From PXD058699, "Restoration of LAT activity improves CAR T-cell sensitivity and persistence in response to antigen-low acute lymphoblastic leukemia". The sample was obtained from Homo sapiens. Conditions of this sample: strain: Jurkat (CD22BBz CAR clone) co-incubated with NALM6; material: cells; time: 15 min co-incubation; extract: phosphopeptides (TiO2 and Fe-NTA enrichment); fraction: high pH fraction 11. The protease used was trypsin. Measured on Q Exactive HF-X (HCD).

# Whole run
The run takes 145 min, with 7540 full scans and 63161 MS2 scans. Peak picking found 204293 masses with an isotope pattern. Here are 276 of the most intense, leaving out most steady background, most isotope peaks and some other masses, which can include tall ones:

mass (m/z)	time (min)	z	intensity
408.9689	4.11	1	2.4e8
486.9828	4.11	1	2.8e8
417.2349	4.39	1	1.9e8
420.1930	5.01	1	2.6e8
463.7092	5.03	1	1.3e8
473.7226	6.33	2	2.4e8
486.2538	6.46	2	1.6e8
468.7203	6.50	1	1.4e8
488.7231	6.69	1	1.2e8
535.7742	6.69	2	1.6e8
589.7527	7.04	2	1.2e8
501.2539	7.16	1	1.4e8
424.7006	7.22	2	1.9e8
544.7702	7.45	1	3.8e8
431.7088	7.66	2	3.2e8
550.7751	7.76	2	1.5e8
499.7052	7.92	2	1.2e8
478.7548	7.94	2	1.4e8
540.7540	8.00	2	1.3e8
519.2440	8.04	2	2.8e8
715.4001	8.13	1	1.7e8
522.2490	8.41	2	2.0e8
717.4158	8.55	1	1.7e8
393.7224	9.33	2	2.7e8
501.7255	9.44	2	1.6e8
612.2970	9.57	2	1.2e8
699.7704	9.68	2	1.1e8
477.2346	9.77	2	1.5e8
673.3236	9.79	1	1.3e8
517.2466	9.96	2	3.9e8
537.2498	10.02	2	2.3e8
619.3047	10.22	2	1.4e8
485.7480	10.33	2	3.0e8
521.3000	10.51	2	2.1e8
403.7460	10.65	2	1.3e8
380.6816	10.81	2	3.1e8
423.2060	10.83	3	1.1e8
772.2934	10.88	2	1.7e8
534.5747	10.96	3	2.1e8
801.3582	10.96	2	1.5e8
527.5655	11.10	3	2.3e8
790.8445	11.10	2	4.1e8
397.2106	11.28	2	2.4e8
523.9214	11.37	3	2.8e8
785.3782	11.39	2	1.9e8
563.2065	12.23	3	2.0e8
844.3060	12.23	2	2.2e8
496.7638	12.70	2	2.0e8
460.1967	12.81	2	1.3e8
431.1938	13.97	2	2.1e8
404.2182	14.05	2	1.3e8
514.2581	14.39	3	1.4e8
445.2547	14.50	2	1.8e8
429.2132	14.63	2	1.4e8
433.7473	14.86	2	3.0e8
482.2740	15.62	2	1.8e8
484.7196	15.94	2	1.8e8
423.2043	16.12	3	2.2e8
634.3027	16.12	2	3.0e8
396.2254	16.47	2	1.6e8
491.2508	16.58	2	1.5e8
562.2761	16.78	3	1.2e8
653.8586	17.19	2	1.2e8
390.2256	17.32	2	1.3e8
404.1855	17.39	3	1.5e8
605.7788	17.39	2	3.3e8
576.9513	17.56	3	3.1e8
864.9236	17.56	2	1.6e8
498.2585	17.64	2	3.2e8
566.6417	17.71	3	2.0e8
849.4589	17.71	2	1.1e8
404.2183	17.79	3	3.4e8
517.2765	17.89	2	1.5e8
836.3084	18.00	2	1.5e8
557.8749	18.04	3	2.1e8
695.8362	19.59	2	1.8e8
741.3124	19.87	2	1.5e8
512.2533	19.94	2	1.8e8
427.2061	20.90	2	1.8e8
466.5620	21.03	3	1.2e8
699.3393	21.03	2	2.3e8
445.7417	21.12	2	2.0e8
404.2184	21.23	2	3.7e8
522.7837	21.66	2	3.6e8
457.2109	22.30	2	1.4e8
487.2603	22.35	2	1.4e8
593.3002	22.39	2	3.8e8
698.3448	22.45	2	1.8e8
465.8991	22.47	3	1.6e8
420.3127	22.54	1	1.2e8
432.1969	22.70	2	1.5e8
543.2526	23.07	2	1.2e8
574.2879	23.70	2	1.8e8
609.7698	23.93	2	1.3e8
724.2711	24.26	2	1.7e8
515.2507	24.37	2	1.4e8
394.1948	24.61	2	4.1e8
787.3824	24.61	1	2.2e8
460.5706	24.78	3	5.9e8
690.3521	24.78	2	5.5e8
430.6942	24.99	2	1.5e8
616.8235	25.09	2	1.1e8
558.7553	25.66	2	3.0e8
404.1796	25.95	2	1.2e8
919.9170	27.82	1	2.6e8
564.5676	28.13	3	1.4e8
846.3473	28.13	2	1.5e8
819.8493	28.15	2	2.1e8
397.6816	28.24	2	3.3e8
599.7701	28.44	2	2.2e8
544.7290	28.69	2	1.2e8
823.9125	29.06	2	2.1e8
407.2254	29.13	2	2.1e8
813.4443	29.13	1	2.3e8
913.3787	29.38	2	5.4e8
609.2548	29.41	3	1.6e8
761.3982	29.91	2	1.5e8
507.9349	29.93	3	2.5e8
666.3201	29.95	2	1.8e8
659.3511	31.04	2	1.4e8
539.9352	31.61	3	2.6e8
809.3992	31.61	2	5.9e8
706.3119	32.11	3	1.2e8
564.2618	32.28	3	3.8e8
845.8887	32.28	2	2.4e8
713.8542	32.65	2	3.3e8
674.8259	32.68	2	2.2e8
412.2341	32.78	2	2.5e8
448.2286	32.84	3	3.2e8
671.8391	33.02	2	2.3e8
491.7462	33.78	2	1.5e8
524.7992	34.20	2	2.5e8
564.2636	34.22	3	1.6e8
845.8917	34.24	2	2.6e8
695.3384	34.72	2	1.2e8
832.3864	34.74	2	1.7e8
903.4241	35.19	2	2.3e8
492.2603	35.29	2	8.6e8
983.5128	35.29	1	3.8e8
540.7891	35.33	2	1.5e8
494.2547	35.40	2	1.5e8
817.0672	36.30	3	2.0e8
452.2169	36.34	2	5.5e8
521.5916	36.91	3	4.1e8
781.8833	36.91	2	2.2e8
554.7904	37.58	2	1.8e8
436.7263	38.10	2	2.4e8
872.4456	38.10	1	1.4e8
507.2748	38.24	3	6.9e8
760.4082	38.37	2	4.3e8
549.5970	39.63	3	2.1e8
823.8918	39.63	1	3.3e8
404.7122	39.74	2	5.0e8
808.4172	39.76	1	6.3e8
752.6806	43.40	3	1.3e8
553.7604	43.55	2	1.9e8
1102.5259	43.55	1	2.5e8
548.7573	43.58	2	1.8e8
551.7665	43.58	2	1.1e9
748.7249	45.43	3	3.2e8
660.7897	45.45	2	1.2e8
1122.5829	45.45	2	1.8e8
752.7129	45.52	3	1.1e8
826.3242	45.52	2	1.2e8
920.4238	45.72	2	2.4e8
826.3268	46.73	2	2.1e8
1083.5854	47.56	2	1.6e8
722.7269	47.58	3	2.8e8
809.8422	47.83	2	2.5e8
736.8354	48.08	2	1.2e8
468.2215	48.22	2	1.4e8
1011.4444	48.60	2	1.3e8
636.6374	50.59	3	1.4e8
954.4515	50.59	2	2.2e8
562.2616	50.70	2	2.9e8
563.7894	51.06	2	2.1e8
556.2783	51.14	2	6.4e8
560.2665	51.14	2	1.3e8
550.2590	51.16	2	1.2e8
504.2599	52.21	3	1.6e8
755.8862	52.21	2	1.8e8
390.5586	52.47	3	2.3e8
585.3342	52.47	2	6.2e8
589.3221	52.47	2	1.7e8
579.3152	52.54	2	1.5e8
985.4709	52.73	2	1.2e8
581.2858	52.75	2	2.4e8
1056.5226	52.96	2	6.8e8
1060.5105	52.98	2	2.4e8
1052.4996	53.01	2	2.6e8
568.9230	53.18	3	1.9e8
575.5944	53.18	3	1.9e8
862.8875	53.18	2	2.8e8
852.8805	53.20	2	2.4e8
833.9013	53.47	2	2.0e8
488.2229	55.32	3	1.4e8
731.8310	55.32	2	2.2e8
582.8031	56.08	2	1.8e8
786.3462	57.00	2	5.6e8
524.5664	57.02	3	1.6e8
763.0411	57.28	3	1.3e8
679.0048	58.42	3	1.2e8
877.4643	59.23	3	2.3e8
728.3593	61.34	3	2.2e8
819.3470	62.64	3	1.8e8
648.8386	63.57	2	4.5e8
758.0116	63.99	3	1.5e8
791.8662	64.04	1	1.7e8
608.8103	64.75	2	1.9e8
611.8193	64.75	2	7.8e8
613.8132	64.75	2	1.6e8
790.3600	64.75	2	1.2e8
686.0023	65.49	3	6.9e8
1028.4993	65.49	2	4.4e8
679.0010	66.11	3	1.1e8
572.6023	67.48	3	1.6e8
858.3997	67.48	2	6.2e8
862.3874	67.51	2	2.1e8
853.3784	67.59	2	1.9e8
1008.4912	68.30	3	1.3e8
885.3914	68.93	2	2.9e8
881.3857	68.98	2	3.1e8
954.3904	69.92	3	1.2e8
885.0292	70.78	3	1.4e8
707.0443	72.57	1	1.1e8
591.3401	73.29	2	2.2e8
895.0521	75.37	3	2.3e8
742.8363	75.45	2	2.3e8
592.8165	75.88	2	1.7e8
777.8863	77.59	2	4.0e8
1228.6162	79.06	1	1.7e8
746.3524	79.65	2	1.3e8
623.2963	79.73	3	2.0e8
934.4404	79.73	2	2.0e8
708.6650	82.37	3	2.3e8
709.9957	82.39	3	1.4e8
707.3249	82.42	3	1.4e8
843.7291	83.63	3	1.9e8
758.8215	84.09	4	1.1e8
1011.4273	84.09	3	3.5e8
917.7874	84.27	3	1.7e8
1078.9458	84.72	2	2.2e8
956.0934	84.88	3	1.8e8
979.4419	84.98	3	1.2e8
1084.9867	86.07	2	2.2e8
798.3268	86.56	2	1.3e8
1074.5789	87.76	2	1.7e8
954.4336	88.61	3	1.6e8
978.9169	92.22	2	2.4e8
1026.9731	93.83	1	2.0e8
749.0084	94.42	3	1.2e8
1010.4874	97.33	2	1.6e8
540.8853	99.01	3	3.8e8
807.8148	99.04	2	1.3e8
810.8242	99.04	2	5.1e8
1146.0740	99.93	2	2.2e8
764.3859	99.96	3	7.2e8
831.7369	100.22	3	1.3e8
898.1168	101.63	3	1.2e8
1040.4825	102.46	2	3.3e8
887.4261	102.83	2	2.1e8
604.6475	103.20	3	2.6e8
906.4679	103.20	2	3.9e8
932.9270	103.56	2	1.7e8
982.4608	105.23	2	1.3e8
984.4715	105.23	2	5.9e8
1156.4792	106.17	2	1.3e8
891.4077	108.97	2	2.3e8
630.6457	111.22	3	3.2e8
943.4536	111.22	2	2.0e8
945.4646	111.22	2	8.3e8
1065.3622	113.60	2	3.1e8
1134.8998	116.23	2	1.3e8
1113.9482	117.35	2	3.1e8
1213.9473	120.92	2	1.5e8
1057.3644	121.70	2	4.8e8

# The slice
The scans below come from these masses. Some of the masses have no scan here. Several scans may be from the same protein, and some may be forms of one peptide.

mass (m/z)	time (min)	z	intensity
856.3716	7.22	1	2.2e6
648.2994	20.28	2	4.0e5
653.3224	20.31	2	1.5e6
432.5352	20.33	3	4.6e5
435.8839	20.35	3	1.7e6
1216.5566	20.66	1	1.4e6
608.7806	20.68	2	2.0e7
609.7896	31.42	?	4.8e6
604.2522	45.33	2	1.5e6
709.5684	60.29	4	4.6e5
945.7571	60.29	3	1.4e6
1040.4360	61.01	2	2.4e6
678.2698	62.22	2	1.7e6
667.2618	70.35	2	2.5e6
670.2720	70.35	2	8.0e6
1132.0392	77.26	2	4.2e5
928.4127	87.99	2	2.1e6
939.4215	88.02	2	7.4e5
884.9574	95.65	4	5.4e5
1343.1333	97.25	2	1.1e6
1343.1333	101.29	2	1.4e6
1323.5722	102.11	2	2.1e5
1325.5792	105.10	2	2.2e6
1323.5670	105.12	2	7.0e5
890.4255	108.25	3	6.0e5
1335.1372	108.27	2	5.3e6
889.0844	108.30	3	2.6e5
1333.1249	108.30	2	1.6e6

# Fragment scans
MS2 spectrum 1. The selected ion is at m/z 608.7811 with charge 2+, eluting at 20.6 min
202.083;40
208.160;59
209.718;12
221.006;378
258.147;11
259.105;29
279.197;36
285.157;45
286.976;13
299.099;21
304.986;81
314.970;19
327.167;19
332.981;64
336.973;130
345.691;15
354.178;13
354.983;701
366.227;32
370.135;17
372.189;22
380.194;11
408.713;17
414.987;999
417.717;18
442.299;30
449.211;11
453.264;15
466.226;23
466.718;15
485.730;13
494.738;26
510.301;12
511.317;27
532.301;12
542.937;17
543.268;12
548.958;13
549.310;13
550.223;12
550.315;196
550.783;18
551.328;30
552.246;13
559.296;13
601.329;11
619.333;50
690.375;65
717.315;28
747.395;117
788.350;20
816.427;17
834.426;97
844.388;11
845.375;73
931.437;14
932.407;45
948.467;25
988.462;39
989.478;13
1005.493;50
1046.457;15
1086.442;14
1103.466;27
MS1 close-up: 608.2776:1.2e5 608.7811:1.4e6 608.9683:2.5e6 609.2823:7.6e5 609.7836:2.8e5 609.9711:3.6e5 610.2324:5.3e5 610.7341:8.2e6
Interpreted peaks:
y6 550.32
y9-H3PO4 747.40
y10-H3PO4 834.43
y9 845.38
y8-H3PO4 690.38
y2 208.16
y7-H3PO4 619.33
y12-H3PO4 1005.49
b3 285.16
y10 932.41
y3 279.20
y4 366.23
int GNS 259.11
y7 717.32
y12 1103.47
y11-H3PO4 948.47
b4 372.19
y8 788.35
y10-H3PO4²⁺ 417.72
y5 453.26
y11 1046.46
y8-H3PO4²⁺ 345.69
y12-NH3 1086.44
y12²⁺ 552.25
b4-H2O 354.18
y6-H2O 532.30
ID: LGNSGAS[Phospho]PSSAGK[Label:2H(4)]
Est. probability: 99%
Other candidates: none
Protein: MAX gene-associated protein (MGA, Q8IWI9)

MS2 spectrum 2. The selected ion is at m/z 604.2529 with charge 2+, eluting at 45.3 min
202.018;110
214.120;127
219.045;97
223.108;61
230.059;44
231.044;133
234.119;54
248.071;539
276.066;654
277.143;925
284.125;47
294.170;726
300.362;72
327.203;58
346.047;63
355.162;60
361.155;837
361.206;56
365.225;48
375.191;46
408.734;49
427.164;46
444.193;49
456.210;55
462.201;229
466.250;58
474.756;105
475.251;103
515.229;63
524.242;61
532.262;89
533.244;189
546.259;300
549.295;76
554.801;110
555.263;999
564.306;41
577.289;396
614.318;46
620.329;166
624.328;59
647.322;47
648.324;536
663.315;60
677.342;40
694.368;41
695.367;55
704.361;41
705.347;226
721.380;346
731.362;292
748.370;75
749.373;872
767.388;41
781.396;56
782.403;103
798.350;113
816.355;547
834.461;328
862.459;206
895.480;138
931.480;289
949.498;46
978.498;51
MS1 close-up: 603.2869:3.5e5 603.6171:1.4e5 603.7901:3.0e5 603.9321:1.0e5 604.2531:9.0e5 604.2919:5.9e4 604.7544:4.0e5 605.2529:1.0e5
Interpreted peaks:
precursor-H3PO4²⁺ 555.26
b2-NH3 277.14
b7 749.37
y3-H3PO4 361.16
b2 294.17
y8-H3PO4 816.36
y2-H3PO4 248.07
b6 648.32
b5 577.29
a7 721.38
a8 834.46
b7-H2O 731.36
b9-H3PO4 931.48
y4-H3PO4 462.20
b8 862.46
y5-H3PO4 533.24
a6 620.33
a5 549.30
y2 346.05
b9²⁺ 515.23
int PGEA 355.16
int PGEAT 456.21
int PGE 284.13
b7²⁺ 375.19
ID: MR[Label:13C(6)]PGEATLS[Phospho]C[Carbamidomethyl]
Est. probability: 99%
Other candidates: none
Protein: tRNA (guanine-N(7)-)-methyltransferase non-catalytic subunit WDR4 (WDR4, P57081)

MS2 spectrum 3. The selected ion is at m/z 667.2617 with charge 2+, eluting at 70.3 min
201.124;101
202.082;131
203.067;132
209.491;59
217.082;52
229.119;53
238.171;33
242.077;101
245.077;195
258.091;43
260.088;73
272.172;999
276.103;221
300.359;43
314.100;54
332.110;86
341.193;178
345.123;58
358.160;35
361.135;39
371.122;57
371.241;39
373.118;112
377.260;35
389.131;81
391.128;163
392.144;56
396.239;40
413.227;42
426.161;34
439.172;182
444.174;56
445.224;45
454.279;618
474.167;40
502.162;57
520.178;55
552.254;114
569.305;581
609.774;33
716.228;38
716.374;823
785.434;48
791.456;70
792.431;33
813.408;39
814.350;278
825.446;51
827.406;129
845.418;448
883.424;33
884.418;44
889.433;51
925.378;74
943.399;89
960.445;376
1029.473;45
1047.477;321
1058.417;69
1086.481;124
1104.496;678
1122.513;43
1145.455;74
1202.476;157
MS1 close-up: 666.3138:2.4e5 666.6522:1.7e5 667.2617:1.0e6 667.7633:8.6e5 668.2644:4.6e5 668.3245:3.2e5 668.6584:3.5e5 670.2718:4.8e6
Interpreted peaks:
y2 272.17
y6-H3PO4 716.37
y10-H3PO4 1104.50
y4-H3PO4 454.28
y5-H3PO4 569.31
y7-H3PO4 845.42
y8-H3PO4 960.45
y9-H3PO4 1047.48
y6 814.35
b3 276.10
int DE 245.08
y3 439.17
y3-H3PO4 341.19
b4 391.13
y10 1202.48
int SD 203.07
y4 552.25
b4-H2O 373.12
int DI-CO 201.12
int GSD-H2O 242.08
y7 943.40
int SDE 332.11
int GSDE 389.13
y7-H2O 925.38
y9 1145.46
int GSD 260.09
y8 1058.42
b5-H2O 502.16
int DEF 392.14
b5 520.18
int SDE-H2O 314.10
int DI 229.12
int DE-CO 217.08
b3-H2O 258.09
ID: MGSDEFDIS[Phospho]PR
Est. probability: 99%
Other candidates: none
Protein: MAX gene-associated protein (MGA, Q8IWI9)

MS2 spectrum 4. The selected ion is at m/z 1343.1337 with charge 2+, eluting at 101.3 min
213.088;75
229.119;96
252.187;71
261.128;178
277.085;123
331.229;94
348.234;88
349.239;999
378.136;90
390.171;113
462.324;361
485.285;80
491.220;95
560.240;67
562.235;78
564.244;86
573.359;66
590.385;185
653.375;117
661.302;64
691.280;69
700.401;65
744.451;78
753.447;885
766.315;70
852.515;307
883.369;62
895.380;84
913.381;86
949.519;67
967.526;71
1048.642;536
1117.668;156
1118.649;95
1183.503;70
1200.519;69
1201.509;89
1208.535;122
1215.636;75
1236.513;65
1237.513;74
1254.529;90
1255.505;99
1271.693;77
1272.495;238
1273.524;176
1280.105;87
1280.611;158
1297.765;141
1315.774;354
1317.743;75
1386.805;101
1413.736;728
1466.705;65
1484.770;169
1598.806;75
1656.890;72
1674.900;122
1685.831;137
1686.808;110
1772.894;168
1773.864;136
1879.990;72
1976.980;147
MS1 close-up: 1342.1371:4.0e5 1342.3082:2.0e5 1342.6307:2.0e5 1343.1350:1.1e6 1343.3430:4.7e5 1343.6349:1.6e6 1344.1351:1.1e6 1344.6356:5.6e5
Interpreted peaks:
y3 349.24
y6 753.45
y12 1413.74
y9 1048.64
y4 462.32
y12-H3PO4 1315.77
y7 852.52
y5 590.39
b2 261.13
y13 1484.77
y16 1772.89
y10-H3PO4 1117.67
y18 1976.98
y15 1685.83
int M[Oxidation]E 277.09
b12-CH4SO 1208.54
y16-H3PO4 1674.90
b3 390.17
y13-H3PO4 1386.81
b12-NH3 1255.51
b4 491.22
y3-H2O 331.23
b12-H2O 1254.53
int M[Oxidation]ET 378.14
b8 913.38
b8-H2O 895.38
y14 1598.81
y10 1215.64
y2 252.19
b7 766.32
b6-H2O 691.28
b5-H2O 560.24
y5-NH3 573.36
int PVVYQL 700.40
int PTS[Phospho]PVV 661.30
ID: LM[Oxidation]ETSMGFSSNAPTS[Phospho]PVVYQLPTK[Label:2H(4)]
Est. probability: 99%
Other candidates: none
Protein: MAX gene-associated protein (MGA, Q8IWI9)

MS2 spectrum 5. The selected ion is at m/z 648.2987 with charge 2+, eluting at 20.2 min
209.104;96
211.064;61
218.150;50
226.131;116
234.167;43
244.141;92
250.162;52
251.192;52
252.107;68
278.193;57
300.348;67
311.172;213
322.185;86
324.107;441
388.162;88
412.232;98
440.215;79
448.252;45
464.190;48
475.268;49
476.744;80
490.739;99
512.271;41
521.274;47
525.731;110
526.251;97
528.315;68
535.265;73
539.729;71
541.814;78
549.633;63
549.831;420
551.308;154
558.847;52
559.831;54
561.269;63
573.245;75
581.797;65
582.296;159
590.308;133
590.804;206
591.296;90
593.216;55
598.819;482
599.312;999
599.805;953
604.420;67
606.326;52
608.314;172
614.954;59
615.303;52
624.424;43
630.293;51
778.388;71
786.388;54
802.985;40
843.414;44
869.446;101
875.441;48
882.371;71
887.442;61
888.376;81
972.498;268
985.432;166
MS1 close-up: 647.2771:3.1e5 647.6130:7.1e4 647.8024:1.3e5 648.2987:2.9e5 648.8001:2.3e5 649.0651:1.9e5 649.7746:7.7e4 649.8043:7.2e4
Interpreted peaks:
precursor-H3PO4²⁺ 599.31
b2 324.11
y10 972.50
b2-H3PO4 226.13
b10-H3PO4²⁺ 490.74
y4 412.23
b10²⁺ 539.73
y8 778.39
int PPPGPD 561.27
b8-H3PO4 786.39
y2 218.15
y9 875.44
b9-H3PO4 843.41
ID: RS[Phospho]PPPGPDGHAK
Est. probability: 99%
Other candidates: none
Protein: tRNA (guanine-N(7)-)-methyltransferase non-catalytic subunit WDR4 (WDR4, P57081)

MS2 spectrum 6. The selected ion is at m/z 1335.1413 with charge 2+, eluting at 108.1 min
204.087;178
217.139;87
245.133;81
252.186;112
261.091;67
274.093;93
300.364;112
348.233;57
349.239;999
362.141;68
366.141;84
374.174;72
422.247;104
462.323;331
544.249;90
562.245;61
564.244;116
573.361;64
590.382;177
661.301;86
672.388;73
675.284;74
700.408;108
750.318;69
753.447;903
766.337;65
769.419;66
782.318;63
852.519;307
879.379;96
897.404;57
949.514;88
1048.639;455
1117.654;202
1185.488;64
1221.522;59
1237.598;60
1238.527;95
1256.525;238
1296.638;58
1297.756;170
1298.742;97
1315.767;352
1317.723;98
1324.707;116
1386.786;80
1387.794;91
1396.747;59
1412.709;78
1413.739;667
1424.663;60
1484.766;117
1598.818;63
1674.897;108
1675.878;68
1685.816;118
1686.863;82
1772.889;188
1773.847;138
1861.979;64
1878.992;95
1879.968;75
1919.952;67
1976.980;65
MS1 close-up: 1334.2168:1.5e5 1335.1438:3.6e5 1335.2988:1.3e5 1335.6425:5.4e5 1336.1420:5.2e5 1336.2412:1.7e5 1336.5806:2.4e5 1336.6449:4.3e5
Compared with scan 4, this peptide measures about 15.98 Da lighter. Shared peaks include that scan's y6, y7, y9, y12, y13, y14, y16 and y18. Shifted by that mass: scan 4's b7 to 750.32.
Interpreted peaks:
y3 349.24
y6 753.45
y12 1413.74
y9 1048.64
y12-H3PO4 1315.77
y4 462.32
y7 852.52
b12 1256.53
y10-H3PO4 1117.65
y16 1772.89
y5 590.38
y13 1484.77
y2 252.19
y16-H3PO4 1674.90
int PVVYQL 700.41
b8-H2O 879.38
y18-H3PO4 1878.99
b12-H2O 1238.53
y13-H3PO4 isotope 1387.79
b5-H2O 544.25
a2 217.14
int PTS[Phospho]PVV 661.30
b2 245.13
y13-H3PO4 1386.79
b6-H2O 675.28
b3 374.17
b7 750.32
int MET 362.14
int ME 261.09
y17 1919.95
y18 1976.98
b11 1185.49
y5-NH3 573.36
y14 1598.82
ID: LMETSMGFSSNAPTS[Phospho]PVVYQLPTK[Label:2H(4)]
Est. probability: 98%
Other candidates: none
Protein: MAX gene-associated protein (MGA, Q8IWI9)

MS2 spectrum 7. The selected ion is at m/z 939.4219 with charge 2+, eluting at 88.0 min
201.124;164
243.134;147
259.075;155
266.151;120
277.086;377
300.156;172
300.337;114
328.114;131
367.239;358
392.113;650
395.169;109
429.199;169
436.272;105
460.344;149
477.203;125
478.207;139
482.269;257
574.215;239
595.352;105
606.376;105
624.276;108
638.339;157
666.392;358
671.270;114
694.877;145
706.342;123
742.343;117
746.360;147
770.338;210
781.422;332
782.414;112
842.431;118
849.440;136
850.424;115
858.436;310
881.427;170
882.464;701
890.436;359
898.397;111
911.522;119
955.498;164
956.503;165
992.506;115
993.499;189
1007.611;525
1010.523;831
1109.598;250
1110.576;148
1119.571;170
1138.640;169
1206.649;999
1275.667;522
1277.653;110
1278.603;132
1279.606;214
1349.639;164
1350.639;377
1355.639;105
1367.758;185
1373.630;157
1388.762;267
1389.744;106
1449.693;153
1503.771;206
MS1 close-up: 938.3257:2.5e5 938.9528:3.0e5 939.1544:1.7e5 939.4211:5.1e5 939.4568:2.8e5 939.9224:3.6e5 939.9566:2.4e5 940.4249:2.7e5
Interpreted peaks:
y11 1206.65
y9 1010.52
y8 882.46
b3 392.11
y12-H3PO4 1275.67
b2 277.09
precursor-H3PO4²⁺ 890.44
y3 367.24
y6 666.39
y7 781.42
y13-H3PO4 1388.76
y4 482.27
y10 1109.60
b5-H3PO4 574.22
b7-H3PO4 770.34
y14-H3PO4 1503.77
y9-NH3 993.50
int DAL 300.16
y12-H3PO4²⁺ 638.34
y12 1373.63
b2-H2O 259.08
y13-H3PO4²⁺ 694.88
b3-CH4SO 328.11
y9-H2O 992.51
b6-H3PO4 671.27
b8-H3PO4 898.40
y5 595.35
y12-H2O 1355.64
ID: M[Oxidation]EDIS[Phospho]PVQTDALDSVR[Label:13C(6)]
Est. probability: 99%
Other candidates: none
Protein: MAX gene-associated protein (MGA, Q8IWI9)

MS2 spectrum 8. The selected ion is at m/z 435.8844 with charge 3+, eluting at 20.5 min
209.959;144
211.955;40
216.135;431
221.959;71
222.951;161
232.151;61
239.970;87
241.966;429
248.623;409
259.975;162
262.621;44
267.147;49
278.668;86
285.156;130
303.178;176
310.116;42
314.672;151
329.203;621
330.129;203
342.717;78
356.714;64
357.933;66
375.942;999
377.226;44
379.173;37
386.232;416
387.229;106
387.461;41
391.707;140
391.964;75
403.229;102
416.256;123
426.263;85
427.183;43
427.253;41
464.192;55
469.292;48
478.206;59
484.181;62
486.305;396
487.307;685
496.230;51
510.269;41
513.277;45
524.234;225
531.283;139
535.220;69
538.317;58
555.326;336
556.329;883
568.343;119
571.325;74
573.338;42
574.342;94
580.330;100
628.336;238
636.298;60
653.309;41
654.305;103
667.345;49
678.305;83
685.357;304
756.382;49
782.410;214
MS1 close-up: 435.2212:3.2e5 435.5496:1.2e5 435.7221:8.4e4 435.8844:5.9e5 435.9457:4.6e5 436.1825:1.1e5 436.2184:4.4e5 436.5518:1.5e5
Interpreted peaks:
b3-H3PO4 329.20
y7 685.36
y6 628.34
b4 524.23
y8 782.41
b2 330.13
y6²⁺ 314.67
y8²⁺ 391.71
y5 531.28
y4 416.26
b6-H3PO4 580.33
b6 678.31
b2-H3PO4 232.15
int PDGHA 478.21
y7-H2O 667.35
y5-H2O 513.28
b4²⁺ 262.62
b3 427.18
int DGH 310.12
ID: R[Label:13C(6)]S[Phospho]PPPGPDGHAK[Label:2H(4)]
Est. probability: 99%
Other candidates: none
Protein: tRNA (guanine-N(7)-)-methyltransferase non-catalytic subunit WDR4 (WDR4, P57081)

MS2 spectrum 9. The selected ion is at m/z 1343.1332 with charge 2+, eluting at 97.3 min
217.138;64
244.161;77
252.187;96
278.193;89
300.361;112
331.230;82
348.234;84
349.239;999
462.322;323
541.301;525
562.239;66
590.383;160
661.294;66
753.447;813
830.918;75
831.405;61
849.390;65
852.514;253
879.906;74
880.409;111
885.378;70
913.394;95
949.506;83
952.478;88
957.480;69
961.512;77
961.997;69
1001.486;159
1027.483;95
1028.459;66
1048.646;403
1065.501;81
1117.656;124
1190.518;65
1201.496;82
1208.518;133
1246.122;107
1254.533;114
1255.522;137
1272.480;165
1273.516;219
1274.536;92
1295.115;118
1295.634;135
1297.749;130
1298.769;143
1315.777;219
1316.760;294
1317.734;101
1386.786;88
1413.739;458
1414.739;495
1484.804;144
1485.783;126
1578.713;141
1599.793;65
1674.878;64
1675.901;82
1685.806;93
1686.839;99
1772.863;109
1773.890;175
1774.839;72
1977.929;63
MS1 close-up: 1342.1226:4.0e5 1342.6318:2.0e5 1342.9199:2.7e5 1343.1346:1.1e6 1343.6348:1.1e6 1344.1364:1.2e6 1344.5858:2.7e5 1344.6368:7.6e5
The same precursor as scan 4, but 4 min earlier. A modification may sit on another residue here, which would move the fragments between the two sites. The peaks in common include that scan's y3, y4, y5, y6, y7, y9, y12 and y16.
Interpreted peaks:
y3 349.24
y6 753.45
y12 isotope 1414.74
y12 1413.74
y9 1048.65
y4 462.32
y7 852.51
y12-H3PO4 1315.78
y5 590.38
y10-H3PO4 1117.66
b12-H2O 1254.53
y16 1772.86
y2 252.19
b8 913.39
y13-H3PO4 1386.79
y3-H2O 331.23
b11 1201.50
int PTS[Phospho]PVV 661.29
b8-CH4SO 849.39
a2 217.14
ID: LMETSM[Oxidation]GFSSNAPTS[Phospho]PVVYQLPTK[Label:2H(4)]
Est. probability: 90%
Other candidates: none
Protein: MAX gene-associated protein (MGA, Q8IWI9)

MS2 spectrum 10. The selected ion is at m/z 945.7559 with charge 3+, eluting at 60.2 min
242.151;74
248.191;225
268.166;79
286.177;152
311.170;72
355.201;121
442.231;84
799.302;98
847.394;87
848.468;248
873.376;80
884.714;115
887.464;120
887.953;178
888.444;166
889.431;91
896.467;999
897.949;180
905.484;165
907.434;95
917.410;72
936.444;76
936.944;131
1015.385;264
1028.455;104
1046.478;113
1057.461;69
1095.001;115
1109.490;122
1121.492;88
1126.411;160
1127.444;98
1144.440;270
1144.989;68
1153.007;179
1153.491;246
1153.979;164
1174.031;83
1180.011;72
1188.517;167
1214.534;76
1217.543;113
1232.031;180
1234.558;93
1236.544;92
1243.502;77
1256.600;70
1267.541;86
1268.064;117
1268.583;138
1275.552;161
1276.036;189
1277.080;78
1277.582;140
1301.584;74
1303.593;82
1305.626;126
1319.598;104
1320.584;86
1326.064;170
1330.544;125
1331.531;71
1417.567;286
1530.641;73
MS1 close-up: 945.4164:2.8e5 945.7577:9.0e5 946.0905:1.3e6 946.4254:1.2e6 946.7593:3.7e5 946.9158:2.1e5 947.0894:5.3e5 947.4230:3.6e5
Interpreted peaks:
y12 1417.57
y9 1144.44
y8 1015.39
y2 248.19
y22²⁺ 1232.03
y20²⁺ 1153.01
y24²⁺ 1326.06
y21²⁺ 1188.52
y23²⁺ 1275.55
y9-H2O 1126.41
b3 286.18
y24-H3PO4²⁺ isotope 1277.58
b13 1305.63
y11 1330.54
y19²⁺ 1109.49
b4-H2O 355.20
y12-H3PO4 1319.60
y6 799.30
b5-H2O 442.23
b3-H2O 268.17
y24-H3PO4²⁺ 1277.08
y10 1243.50
y13 1530.64
y8-H3PO4 917.41
y21-NH3²⁺ 1180.01
y18-NH3²⁺ 1057.46
ID: LATSSASSQSHTFISSVESEC[Carbamidomethyl]HSS[Phospho]PK[Label:2H(4)]
Est. probability: 80%
Other candidates: LATSSASSQSHTFISSVESEC[Carbamidomethyl]HS[Phospho]SPK[Label:2H(4)] (confidence 20%)
The fragments leave the site open.
Protein: Serine/threonine-protein kinase greatwall (MASTL, Q96GX5)

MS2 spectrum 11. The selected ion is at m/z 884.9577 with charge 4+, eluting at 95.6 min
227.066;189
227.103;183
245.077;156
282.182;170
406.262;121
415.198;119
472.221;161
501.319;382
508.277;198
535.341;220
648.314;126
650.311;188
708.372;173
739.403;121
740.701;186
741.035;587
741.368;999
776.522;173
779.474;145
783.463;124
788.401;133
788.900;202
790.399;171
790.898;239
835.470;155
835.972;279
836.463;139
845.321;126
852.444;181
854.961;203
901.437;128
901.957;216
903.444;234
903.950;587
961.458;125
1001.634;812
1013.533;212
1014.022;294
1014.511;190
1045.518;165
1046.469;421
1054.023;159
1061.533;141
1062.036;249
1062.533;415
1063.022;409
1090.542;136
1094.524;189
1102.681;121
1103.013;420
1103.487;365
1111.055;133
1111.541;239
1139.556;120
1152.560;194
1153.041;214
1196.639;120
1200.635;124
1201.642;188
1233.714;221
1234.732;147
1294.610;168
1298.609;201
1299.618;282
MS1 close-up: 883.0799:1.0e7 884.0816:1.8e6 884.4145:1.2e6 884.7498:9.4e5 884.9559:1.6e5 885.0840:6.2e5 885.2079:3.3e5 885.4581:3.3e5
Interpreted peaks:
y9 1001.63
b19²⁺ 1046.47
b20²⁺ 1103.01
y9²⁺ 501.32
y11 1233.71
b21²⁺ 1152.56
y7 776.52
b20-H3PO4²⁺ 1054.02
b9-H3PO4 961.46
y10 1102.68
ID: K[Label:2H(4)]DQATENTS[Phospho]PLNTPHTSANLVMTPQGQLLTLK[Label:2H(4)]
Est. probability: 30%
Other candidates: K[Label:2H(4)]DQAT[Phospho]ENTSPLNTPHTSANLVMTPQGQLLTLK[Label:2H(4)] (confidence 15%); K[Label:2H(4)]DQATENT[Phospho]SPLNTPHTSANLVMTPQGQLLTLK[Label:2H(4)] (confidence 10%); something else (confidence 45%)
The fragments leave the site open.
Protein: MAX gene-associated protein (MGA, Q8IWI9), if the peptide is right

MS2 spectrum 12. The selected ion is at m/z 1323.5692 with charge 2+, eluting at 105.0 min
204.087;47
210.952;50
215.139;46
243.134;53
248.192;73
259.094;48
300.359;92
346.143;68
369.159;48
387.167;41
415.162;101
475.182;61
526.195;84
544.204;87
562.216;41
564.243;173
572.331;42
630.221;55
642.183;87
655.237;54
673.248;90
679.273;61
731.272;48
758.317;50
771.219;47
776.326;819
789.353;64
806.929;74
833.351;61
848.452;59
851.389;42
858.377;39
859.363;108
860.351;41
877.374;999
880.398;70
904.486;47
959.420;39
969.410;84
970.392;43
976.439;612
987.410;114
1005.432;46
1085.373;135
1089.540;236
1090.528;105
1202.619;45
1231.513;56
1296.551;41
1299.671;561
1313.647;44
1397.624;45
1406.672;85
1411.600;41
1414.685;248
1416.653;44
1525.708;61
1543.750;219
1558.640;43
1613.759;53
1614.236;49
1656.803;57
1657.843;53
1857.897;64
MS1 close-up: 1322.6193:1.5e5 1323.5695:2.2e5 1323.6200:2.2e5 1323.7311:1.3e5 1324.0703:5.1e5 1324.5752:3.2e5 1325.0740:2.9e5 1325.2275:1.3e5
Interpreted peaks:
y7 877.37
y6 776.33
y8 976.44
y11 1299.67
y12 1414.69
y9 1089.54
y13 1543.75
y4 564.24
b9-H2O 1085.37
y7-H2O 859.36
b5-H2O 642.18
y16 1857.90
y13-H2O 1525.71
y5 679.27
y14 1656.80
int PDC[Carbamidomethyl]QE 630.22
int IE 243.13
y6-H2O 758.32
int EE 259.09
b6-H2O 771.22
int IE-CO 215.14
b9-H3PO4 1005.43
y10 1202.62
b5-H3PO4 562.22
y7-NH3 860.35
y8-NH3 959.42
ID: ESS[Phospho]FEESNIEDPLIVTPDC[Carbamidomethyl]QEK
Est. probability: 55%
Other candidates: ES[Phospho]SFEESNIEDPLIVTPDC[Carbamidomethyl]QEK (confidence 45%)
The fragments leave the site open.
Protein: Serine/threonine-protein kinase greatwall (MASTL, Q96GX5)

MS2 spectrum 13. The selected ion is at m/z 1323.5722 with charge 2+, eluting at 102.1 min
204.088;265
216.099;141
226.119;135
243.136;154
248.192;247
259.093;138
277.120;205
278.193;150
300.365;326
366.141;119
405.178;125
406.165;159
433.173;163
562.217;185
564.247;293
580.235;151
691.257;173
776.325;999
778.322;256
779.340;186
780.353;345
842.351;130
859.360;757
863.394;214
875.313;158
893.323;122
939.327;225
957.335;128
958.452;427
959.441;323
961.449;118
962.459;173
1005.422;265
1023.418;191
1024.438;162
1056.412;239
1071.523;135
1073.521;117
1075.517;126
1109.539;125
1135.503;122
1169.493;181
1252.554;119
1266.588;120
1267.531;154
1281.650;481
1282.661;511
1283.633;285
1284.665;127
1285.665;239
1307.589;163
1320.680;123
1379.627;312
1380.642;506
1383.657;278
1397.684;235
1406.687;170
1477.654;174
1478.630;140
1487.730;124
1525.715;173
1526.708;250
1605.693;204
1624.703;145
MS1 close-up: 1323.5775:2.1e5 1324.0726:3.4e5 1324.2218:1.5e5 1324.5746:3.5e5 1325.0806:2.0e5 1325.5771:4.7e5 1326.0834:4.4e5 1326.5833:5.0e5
Interpreted peaks:
y6 776.33
y7-H3PO4 859.36
y11-H3PO4 isotope 1282.66
y11 isotope 1380.64
y11-H3PO4 1281.65
y11 1379.63
y4 564.25
b9-H2O 1005.42
y13-H3PO4 isotope 1526.71
y8 1056.41
y7-H2O 939.33
y13-H2O 1605.69
b9 1023.42
b5-H2O 562.22
y9 1169.49
b13 1477.65
y13-H3PO4 1525.72
b6-H2O 691.26
b4-H2O 433.17
int FEE 406.17
b5 580.24
y9-H3PO4 1071.52
y7 957.34
b8-NH3 893.32
ID: ESSFEESNIEDPLIVT[Phospho]PDC[Carbamidomethyl]QEK
Est. probability: 90%
Other candidates: none
Protein: Serine/threonine-protein kinase greatwall (MASTL, Q96GX5)

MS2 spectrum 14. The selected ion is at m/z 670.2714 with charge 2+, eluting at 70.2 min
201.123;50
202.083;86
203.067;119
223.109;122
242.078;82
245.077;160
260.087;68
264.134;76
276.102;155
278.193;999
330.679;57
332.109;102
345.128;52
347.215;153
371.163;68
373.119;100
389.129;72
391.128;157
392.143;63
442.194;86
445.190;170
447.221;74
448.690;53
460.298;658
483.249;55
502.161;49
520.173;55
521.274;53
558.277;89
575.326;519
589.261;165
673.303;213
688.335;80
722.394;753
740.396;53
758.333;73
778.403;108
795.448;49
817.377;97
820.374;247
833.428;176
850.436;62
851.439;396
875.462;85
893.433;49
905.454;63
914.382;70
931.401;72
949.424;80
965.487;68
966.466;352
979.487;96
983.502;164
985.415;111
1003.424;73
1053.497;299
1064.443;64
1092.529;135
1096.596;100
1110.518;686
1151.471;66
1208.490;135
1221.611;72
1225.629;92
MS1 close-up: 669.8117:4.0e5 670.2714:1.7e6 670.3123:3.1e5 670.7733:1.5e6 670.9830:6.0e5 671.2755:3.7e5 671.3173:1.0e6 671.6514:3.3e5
Against scan 3, the neutral mass is about 6.02 Da heavier. Shared peaks include that scan's b3, b4 and b5. Shifted by that mass: that scan's y2 to 278.19, y3 to 445.19, y4 to 558.28, y6 to 820.37, y7 to 949.42.
Interpreted peaks:
y2 278.19
y6-H3PO4 722.39
y10-H3PO4 1110.52
y4-H3PO4 460.30
y5-H3PO4 575.33
y7-H3PO4 851.44
y8-H3PO4 966.47
y9-H3PO4 1053.50
y6 820.37
y5 673.30
y3 445.19
int DE 245.08
b4 391.13
b3 276.10
y3-H3PO4 347.22
y10 1208.49
int SD 203.07
int SDE 332.11
b4-H2O 373.12
y4 558.28
int GSD-H2O 242.08
y7 949.42
int GSDE 389.13
y7-H2O 931.40
int GSD 260.09
y9 1151.47
y8 1064.44
b5 520.17
b5-H2O 502.16
ID: MGSDEFDIS[Phospho]PR[Label:13C(6)]
Est. probability: 99%
Other candidates: none
Protein: MAX gene-associated protein (MGA, Q8IWI9)

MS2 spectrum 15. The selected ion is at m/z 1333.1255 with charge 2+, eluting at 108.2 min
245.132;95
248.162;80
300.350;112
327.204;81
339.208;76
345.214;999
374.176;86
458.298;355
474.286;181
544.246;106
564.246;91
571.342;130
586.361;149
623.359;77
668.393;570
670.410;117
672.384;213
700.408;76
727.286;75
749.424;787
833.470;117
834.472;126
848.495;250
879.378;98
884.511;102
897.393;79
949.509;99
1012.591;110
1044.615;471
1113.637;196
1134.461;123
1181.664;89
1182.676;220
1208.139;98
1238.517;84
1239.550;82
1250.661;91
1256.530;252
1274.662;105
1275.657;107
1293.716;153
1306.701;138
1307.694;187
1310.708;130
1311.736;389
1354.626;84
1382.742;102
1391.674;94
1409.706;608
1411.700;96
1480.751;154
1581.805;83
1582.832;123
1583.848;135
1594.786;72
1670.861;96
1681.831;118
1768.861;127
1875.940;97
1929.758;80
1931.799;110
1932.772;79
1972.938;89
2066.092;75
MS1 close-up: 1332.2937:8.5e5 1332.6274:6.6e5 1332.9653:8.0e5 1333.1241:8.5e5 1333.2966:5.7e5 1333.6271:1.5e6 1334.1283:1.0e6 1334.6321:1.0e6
Relative to scan 6, this peptide measures about 4.03 Da lighter. The peaks in common include that scan's b2, b3 and b12. Shifted by that mass: that scan's y2 to 248.16, y3 to 345.21, y4 to 458.30, y5 to 586.36, y6 to 749.42.
Interpreted peaks:
y3 345.21
y6 749.42
y12 1409.71
y9 1044.62
y12-H3PO4 1311.74
y4 458.30
b12 1256.53
y7 848.50
y10-H3PO4 1113.64
y13 1480.75
y5 586.36
y15-H3PO4 1583.85
y16 1768.86
y15 1681.83
b5-H2O 544.25
b8-H2O 879.38
y16-H3PO4 1670.86
b2 245.13
y18 1972.94
b3 374.18
b12-H2O 1238.52
y3-H2O 327.20
y2 248.16
b8 897.39
int PVVYQL 700.41
y14 1594.79
ID: LMETSMGFSSNAPTS[Phospho]PVVYQLPTK
Est. probability: 98%
Other candidates: none
Protein: MAX gene-associated protein (MGA, Q8IWI9)

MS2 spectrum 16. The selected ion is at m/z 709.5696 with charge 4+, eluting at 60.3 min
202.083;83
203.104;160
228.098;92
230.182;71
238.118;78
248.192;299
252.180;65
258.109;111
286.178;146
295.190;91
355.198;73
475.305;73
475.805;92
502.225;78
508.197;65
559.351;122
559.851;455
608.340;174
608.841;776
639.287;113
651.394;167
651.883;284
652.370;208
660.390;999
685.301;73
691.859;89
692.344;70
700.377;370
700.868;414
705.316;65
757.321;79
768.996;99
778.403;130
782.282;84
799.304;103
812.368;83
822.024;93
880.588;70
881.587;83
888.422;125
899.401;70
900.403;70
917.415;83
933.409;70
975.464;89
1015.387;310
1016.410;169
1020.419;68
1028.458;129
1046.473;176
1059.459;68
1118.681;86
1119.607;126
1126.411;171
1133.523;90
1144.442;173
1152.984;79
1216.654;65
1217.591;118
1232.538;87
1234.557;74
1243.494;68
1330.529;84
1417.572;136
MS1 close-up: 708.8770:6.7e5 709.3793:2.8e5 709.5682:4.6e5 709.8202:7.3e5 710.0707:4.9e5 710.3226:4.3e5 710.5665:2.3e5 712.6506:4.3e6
Interpreted peaks:
y8 1015.39
y2 248.19
y9 1144.44
y9-H2O 1126.41
b3 286.18
y12 1417.57
y5 639.29
y6 799.30
y20³⁺ 769.00
y11-H3PO4 1232.54
y11 1330.53
y6-NH3 782.28
y8-H3PO4 917.42
y20²⁺ 1152.98
y13-NH3²⁺ 757.32
y4 502.23
b4-H2O 355.20
y2-H2O 230.18
y10 1243.49
y8²⁺ 508.20
precursor-NH3⁴⁺ 705.32
ID: LATSSASSQSHTFISSVESEC[Carbamidomethyl]HSS[Phospho]PK[Label:2H(4)]
Est. probability: 70%
Other candidates: LATSSASSQSHTFISSVESEC[Carbamidomethyl]HS[Phospho]SPK[Label:2H(4)] (confidence 15%)
The fragments leave the site open.
Protein: Serine/threonine-protein kinase greatwall (MASTL, Q96GX5)

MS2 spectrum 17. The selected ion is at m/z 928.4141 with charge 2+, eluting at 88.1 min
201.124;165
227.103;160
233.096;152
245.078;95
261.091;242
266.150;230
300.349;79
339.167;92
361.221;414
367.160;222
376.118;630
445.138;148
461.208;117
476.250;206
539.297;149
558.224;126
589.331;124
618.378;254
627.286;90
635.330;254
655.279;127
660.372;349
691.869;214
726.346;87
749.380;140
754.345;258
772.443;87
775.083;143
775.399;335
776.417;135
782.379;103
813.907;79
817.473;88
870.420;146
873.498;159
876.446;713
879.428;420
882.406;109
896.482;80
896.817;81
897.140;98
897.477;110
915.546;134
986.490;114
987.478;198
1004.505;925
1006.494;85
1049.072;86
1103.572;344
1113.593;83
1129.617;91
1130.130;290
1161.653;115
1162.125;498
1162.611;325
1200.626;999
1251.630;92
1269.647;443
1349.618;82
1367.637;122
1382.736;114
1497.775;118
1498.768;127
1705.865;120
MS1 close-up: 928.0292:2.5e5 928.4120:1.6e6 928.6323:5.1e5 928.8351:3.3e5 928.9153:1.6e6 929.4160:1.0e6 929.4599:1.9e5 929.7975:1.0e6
Interpreted peaks:
y11 1200.63
y9 1004.51
y8 876.45
b3 376.12
y12-H3PO4 1269.65
precursor-H3PO4²⁺ 879.43
y3 361.22
y6 660.37
y10 1103.57
y7 775.40
b7-H3PO4 754.35
y12-H3PO4²⁺ 635.33
b2 261.09
y13-H3PO4²⁺ 691.87
y4 476.25
y9-NH3 987.48
a2 233.10
y14-H3PO4²⁺ 749.38
b6-H3PO4 655.28
b5-H3PO4 558.22
y5 589.33
y12 1367.64
y13-H3PO4 1382.74
y9-H2O 986.49
b8-H3PO4 882.41
int ED 245.08
y12-H2O 1349.62
y15-H3PO4²⁺ 813.91
ID: MEDIS[Phospho]PVQTDALDSVR
Est. probability: 99%
Other candidates: none
Protein: MAX gene-associated protein (MGA, Q8IWI9)

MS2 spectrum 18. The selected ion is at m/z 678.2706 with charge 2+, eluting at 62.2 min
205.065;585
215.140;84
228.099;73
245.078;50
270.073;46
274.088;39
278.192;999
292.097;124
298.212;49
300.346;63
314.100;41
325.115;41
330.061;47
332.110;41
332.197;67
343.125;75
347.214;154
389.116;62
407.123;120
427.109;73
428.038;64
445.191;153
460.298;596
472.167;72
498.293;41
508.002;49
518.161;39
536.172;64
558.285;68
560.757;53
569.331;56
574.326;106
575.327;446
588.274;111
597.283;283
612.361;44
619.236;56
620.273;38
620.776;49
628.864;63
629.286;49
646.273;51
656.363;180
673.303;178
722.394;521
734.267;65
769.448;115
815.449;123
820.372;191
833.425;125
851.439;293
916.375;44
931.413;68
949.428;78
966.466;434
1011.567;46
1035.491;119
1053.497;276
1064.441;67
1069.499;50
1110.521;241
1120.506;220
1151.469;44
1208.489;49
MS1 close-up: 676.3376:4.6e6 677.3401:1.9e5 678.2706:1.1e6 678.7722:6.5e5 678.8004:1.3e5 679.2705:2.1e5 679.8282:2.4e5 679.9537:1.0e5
Relative to scan 14, the neutral mass is about 16.00 Da heavier. The peaks in common include scan 14's y2, y3, y5, y6, y8, y9 and y10. Shifted by that mass: scan 14's b3 to 292.10, b4 to 407.12, b5 to 536.17.
Interpreted peaks:
y2 278.19
y4-H3PO4 460.30
b2 205.07
y6-H3PO4 722.39
y5-H3PO4 575.33
y8-H3PO4 966.47
y7-H3PO4 851.44
y9-H3PO4 1053.50
y10-H3PO4 1110.52
y6 820.37
y5 673.30
y3-H3PO4 347.21
y3 445.19
b3 292.10
b4 407.12
b4-CH4SO 343.13
b3-CH4SO 228.10
b5-CH4SO 472.17
y7-H2O 931.41
y8 1064.44
b7-CH4SO 734.27
b5 536.17
b4-H2O 389.12
b6-CH4SO 619.24
precursor-CH4SO²⁺ 646.27
int DE 245.08
y10 1208.49
precursor-H3PO4²⁺ 629.29
y9 1151.47
int SDE-H2O 314.10
int SDE 332.11
b5-H2O 518.16
b3-H2O 274.09
ID: M[Oxidation]GSDEFDIS[Phospho]PR[Label:13C(6)]
Est. probability: 99%
Other candidates: none
Protein: MAX gene-associated protein (MGA, Q8IWI9)

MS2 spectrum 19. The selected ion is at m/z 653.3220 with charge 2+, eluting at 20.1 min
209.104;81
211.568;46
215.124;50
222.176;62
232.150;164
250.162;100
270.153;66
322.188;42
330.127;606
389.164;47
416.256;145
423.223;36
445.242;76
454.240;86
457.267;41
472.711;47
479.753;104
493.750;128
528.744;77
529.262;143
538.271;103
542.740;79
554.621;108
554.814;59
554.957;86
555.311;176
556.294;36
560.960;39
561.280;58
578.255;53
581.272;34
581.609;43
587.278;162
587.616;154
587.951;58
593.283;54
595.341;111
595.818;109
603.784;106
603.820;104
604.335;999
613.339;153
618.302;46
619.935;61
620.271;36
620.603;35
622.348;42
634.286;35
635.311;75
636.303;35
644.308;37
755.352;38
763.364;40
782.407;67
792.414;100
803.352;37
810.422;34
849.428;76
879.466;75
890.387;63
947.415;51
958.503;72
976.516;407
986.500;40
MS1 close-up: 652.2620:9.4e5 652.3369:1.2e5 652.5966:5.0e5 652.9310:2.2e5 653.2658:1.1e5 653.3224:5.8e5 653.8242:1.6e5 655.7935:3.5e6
Same neutral mass as scan 8, at another charge and at about the same time. Shared peaks include scan 8's b2, y4 and y8.
Interpreted peaks:
precursor-H3PO4²⁺ 604.34
b2 330.13
y10 976.52
b2-H3PO4 232.15
y4 416.26
b11-H3PO4²⁺ 529.26
b10-H3PO4²⁺ 493.75
y10-H2O²⁺ 479.75
b8-H3PO4 792.41
int HA 209.10
b10²⁺ 542.74
b9-H3PO4 849.43
y9 879.47
y10-H2O 958.50
y8 782.41
b8 890.39
y2 222.18
b11²⁺ 578.26
b9 947.42
b10-H3PO4 986.50
precursor-H2O²⁺ 644.31
ID: R[Label:13C(6)]S[Phospho]PPPGPDGHAK[Label:2H(4)]
Est. probability: 99%
Other candidates: none
Protein: tRNA (guanine-N(7)-)-methyltransferase non-catalytic subunit WDR4 (WDR4, P57081)

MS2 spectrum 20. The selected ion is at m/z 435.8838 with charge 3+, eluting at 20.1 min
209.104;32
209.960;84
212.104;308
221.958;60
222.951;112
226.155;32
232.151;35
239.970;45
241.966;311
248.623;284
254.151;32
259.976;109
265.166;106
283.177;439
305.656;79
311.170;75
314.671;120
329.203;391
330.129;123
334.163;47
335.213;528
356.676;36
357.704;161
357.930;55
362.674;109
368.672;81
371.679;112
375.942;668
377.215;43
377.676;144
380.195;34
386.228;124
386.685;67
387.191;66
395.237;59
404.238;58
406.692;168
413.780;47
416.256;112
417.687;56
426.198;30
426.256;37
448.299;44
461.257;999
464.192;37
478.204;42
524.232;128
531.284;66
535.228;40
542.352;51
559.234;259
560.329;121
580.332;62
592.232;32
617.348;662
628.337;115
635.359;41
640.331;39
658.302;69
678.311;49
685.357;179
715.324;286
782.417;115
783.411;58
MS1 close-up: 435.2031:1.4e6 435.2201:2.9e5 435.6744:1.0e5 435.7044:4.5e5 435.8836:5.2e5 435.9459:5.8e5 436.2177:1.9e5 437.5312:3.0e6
Same neutral mass as scan 19, in a different charge state and at about the same time. The peaks in common include that scan's b2, y4 and y8.
Interpreted peaks:
b3-H3PO4 329.20
y7 685.36
b4 524.23
b2 330.13
y6²⁺ 314.67
y6 628.34
y8 782.42
y4 416.26
y5 531.28
b6-H3PO4 580.33
b6 678.31
b4-H3PO4 426.26
b2-H3PO4 232.15
ID: R[Label:13C(6)]S[Phospho]PPPGPDGHAK[Label:2H(4)]
Est. probability: 99%
Other candidates: none
Protein: tRNA (guanine-N(7)-)-methyltransferase non-catalytic subunit WDR4 (WDR4, P57081)

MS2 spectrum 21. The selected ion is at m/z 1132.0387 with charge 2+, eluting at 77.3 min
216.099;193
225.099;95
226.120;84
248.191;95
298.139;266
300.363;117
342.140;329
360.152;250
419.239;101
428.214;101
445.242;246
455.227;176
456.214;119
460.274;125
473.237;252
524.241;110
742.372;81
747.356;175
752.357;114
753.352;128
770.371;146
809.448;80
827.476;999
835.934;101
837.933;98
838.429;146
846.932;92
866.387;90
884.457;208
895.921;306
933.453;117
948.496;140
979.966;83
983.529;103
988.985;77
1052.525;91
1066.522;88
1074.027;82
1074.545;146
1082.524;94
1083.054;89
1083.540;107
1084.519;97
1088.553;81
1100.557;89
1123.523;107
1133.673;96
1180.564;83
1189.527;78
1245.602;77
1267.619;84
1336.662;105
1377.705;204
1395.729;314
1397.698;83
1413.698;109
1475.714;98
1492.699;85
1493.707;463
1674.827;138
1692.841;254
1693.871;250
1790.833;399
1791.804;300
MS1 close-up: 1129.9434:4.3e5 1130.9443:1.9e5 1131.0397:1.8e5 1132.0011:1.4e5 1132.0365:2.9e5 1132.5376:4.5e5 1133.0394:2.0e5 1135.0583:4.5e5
Interpreted peaks:
y7 827.48
y13 1493.71
y16 1790.83
b4-H2O 342.14
y13-H3PO4 1395.73
y16²⁺ 895.92
int PAE 298.14
b5 473.24
b4 360.15
a5 445.24
b2 216.10
b5-H2O 455.23
y13²⁺ 747.36
b8 770.37
b5-NH3 456.21
b8-H2O 752.36
precursor-NH3²⁺ 1123.52
y9-H3PO4 983.53
y3 419.24
y16-H3PO4²⁺ 846.93
precursor-H3PO4²⁺ 1083.05
y11 1267.62
a8 742.37
ID: NTSGLPAEPESVSS[Phospho]PPTLHMK[Label:2H(4)]
Est. probability: 85%
Other candidates: NTSGLPAEPESVS[Phospho]SPPTLHMK[Label:2H(4)] (confidence 5%)
The fragments leave the site open.
Protein: MAX gene-associated protein (MGA, Q8IWI9)

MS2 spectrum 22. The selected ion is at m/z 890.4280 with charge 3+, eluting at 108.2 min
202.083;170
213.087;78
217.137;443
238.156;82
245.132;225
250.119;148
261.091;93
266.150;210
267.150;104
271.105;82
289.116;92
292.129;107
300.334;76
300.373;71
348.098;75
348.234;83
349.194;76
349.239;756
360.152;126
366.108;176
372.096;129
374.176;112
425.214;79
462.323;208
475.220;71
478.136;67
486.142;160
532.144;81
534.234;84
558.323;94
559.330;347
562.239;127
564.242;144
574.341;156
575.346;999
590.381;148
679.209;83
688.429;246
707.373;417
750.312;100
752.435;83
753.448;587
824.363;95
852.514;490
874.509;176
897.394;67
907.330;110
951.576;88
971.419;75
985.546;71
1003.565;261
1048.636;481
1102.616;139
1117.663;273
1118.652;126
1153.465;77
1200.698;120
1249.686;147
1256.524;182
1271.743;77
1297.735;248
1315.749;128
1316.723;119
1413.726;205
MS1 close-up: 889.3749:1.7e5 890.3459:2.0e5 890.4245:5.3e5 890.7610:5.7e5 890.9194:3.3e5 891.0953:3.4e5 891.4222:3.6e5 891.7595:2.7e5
Same neutral mass as scan 6, in a different charge state and at about the same time. The peaks in common include that scan's b12, y3, y4, y5, y6, y7, y9 and y12.
Interpreted peaks:
y3 349.24
y6 753.45
y7 852.51
y9 1048.64
a2 217.14
y12²⁺ 707.37
y10-H3PO4²⁺ 559.33
y10-H3PO4 1117.66
b2 245.13
y4 462.32
y12 1413.73
b12 1256.52
int PTS[Phospho] 366.11
int SN 202.08
y5 590.38
y12-H3PO4 1315.75
int SSNA 360.15
b3 374.18
int YQ 292.13
b7 750.31
int ME 261.09
int SSN 289.12
y8 951.58
int SSN-H2O 271.11
int PTS[Phospho]-H2O 348.10
b4 475.22
b8 897.39
ID: LMETSMGFSSNAPTS[Phospho]PVVYQLPTK[Label:2H(4)]
Est. probability: 99%
Other candidates: none
Protein: MAX gene-associated protein (MGA, Q8IWI9)

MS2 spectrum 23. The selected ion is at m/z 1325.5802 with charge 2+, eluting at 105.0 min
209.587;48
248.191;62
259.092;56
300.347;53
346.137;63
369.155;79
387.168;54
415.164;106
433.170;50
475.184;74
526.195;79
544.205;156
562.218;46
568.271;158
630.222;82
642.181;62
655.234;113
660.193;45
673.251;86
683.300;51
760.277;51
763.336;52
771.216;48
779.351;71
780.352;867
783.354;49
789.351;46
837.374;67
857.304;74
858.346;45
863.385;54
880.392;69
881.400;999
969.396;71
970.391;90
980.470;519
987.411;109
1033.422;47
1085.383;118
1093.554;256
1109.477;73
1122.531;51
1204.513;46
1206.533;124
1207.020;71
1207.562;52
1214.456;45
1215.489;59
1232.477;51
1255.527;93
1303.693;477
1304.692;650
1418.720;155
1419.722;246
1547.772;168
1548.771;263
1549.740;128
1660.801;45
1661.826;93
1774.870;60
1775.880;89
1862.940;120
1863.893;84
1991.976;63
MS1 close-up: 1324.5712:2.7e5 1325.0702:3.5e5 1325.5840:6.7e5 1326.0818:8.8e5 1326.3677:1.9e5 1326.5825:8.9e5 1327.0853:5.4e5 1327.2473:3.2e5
Interpreted peaks:
y7 881.40
y6 780.35
y11 isotope 1304.69
y8 980.47
y11 1303.69
y13 isotope 1548.77
y9 1093.55
y12 isotope 1419.72
y13 1547.77
y4 568.27
y12 1418.72
b9-H2O 1085.38
int PDC[Carbamidomethyl]QE 630.22
b5-H2O 642.18
int EE 259.09
y7-H2O 863.39
y5 683.30
b4-H3PO4 433.17
b5-H3PO4 562.22
b5 660.19
ID: ESS[Phospho]FEESNIEDPLIVTPDC[Carbamidomethyl]QEK[Label:2H(4)]
Est. probability: 55%
Other candidates: ES[Phospho]SFEESNIEDPLIVTPDC[Carbamidomethyl]QEK[Label:2H(4)] (confidence 40%)
The fragments leave the site open.
Protein: Serine/threonine-protein kinase greatwall (MASTL, Q96GX5)

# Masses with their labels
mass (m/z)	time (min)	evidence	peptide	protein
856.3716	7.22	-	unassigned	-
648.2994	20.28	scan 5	RS[Phospho]PPPGPDGHAK	WDR4
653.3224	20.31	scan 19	R[Label:13C(6)]S[Phospho]PPPGPDGHAK[Label:2H(4)]	WDR4
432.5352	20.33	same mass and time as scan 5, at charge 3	RS[Phospho]PPPGPDGHAK	WDR4
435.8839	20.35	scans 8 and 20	R[Label:13C(6)]S[Phospho]PPPGPDGHAK[Label:2H(4)]	WDR4
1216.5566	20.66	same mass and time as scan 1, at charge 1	LGNSGAS[Phospho]PSSAGK[Label:2H(4)]	MGA
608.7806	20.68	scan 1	LGNSGAS[Phospho]PSSAGK[Label:2H(4)]	MGA
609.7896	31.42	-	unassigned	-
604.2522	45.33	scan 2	MR[Label:13C(6)]PGEATLS[Phospho]C[Carbamidomethyl]	WDR4
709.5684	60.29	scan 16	LATSSASSQSHTFISSVESEC[Carbamidomethyl]HSS[Phospho]PK[Label:2H(4)] (site uncertain)	MASTL
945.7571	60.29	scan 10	LATSSASSQSHTFISSVESEC[Carbamidomethyl]HSS[Phospho]PK[Label:2H(4)] (site uncertain)	MASTL
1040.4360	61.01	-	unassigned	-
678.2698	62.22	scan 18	M[Oxidation]GSDEFDIS[Phospho]PR[Label:13C(6)]	MGA
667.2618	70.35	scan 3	MGSDEFDIS[Phospho]PR	MGA
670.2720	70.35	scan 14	MGSDEFDIS[Phospho]PR[Label:13C(6)]	MGA
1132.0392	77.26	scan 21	NTSGLPAEPESVSS[Phospho]PPTLHMK[Label:2H(4)] (site uncertain)	MGA
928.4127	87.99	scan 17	MEDIS[Phospho]PVQTDALDSVR	MGA
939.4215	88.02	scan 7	M[Oxidation]EDIS[Phospho]PVQTDALDSVR[Label:13C(6)]	MGA
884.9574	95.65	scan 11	K[Label:2H(4)]DQATENTS[Phospho]PLNTPHTSANLVMTPQGQLLTLK[Label:2H(4)] (only a guess)	MGA, if the peptide is right
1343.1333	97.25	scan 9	LMETSM[Oxidation]GFSSNAPTS[Phospho]PVVYQLPTK[Label:2H(4)]	MGA
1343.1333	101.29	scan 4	LM[Oxidation]ETSMGFSSNAPTS[Phospho]PVVYQLPTK[Label:2H(4)]	MGA
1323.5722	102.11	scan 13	ESSFEESNIEDPLIVT[Phospho]PDC[Carbamidomethyl]QEK	MASTL
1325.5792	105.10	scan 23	ESS[Phospho]FEESNIEDPLIVTPDC[Carbamidomethyl]QEK[Label:2H(4)] (site uncertain)	MASTL
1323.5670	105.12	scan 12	ESS[Phospho]FEESNIEDPLIVTPDC[Carbamidomethyl]QEK (site uncertain)	MASTL
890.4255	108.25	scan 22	LMETSMGFSSNAPTS[Phospho]PVVYQLPTK[Label:2H(4)]	MGA
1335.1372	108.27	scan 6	LMETSMGFSSNAPTS[Phospho]PVVYQLPTK[Label:2H(4)]	MGA
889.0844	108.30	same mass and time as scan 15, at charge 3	LMETSMGFSSNAPTS[Phospho]PVVYQLPTK	MGA
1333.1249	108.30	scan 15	LMETSMGFSSNAPTS[Phospho]PVVYQLPTK	MGA

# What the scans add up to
- Scans 1, 3, 4, 6, 7, 9, 14, 15, 17, 18, 21 and 22: 5 peptides of MAX gene-associated protein (MGA, Q8IWI9). These scans cover residues 837-860, 1426-1441, 2533-2543, 2950-2970 and 3053-3065 of its 3065 residues. Scan 11 may belong here too.
- Scans 2, 5, 8, 19 and 20: 2 peptides of tRNA (guanine-N(7)-)-methyltransferase non-catalytic subunit WDR4 (WDR4, P57081). These scans cover residues 390-401 and 403-412 of its 412 residues.
- Scans 10, 12, 13, 16 and 23: 2 peptides of Serine/threonine-protein kinase greatwall (MASTL, Q96GX5). These scans cover residues 297-322 and 596-617 of its 879 residues.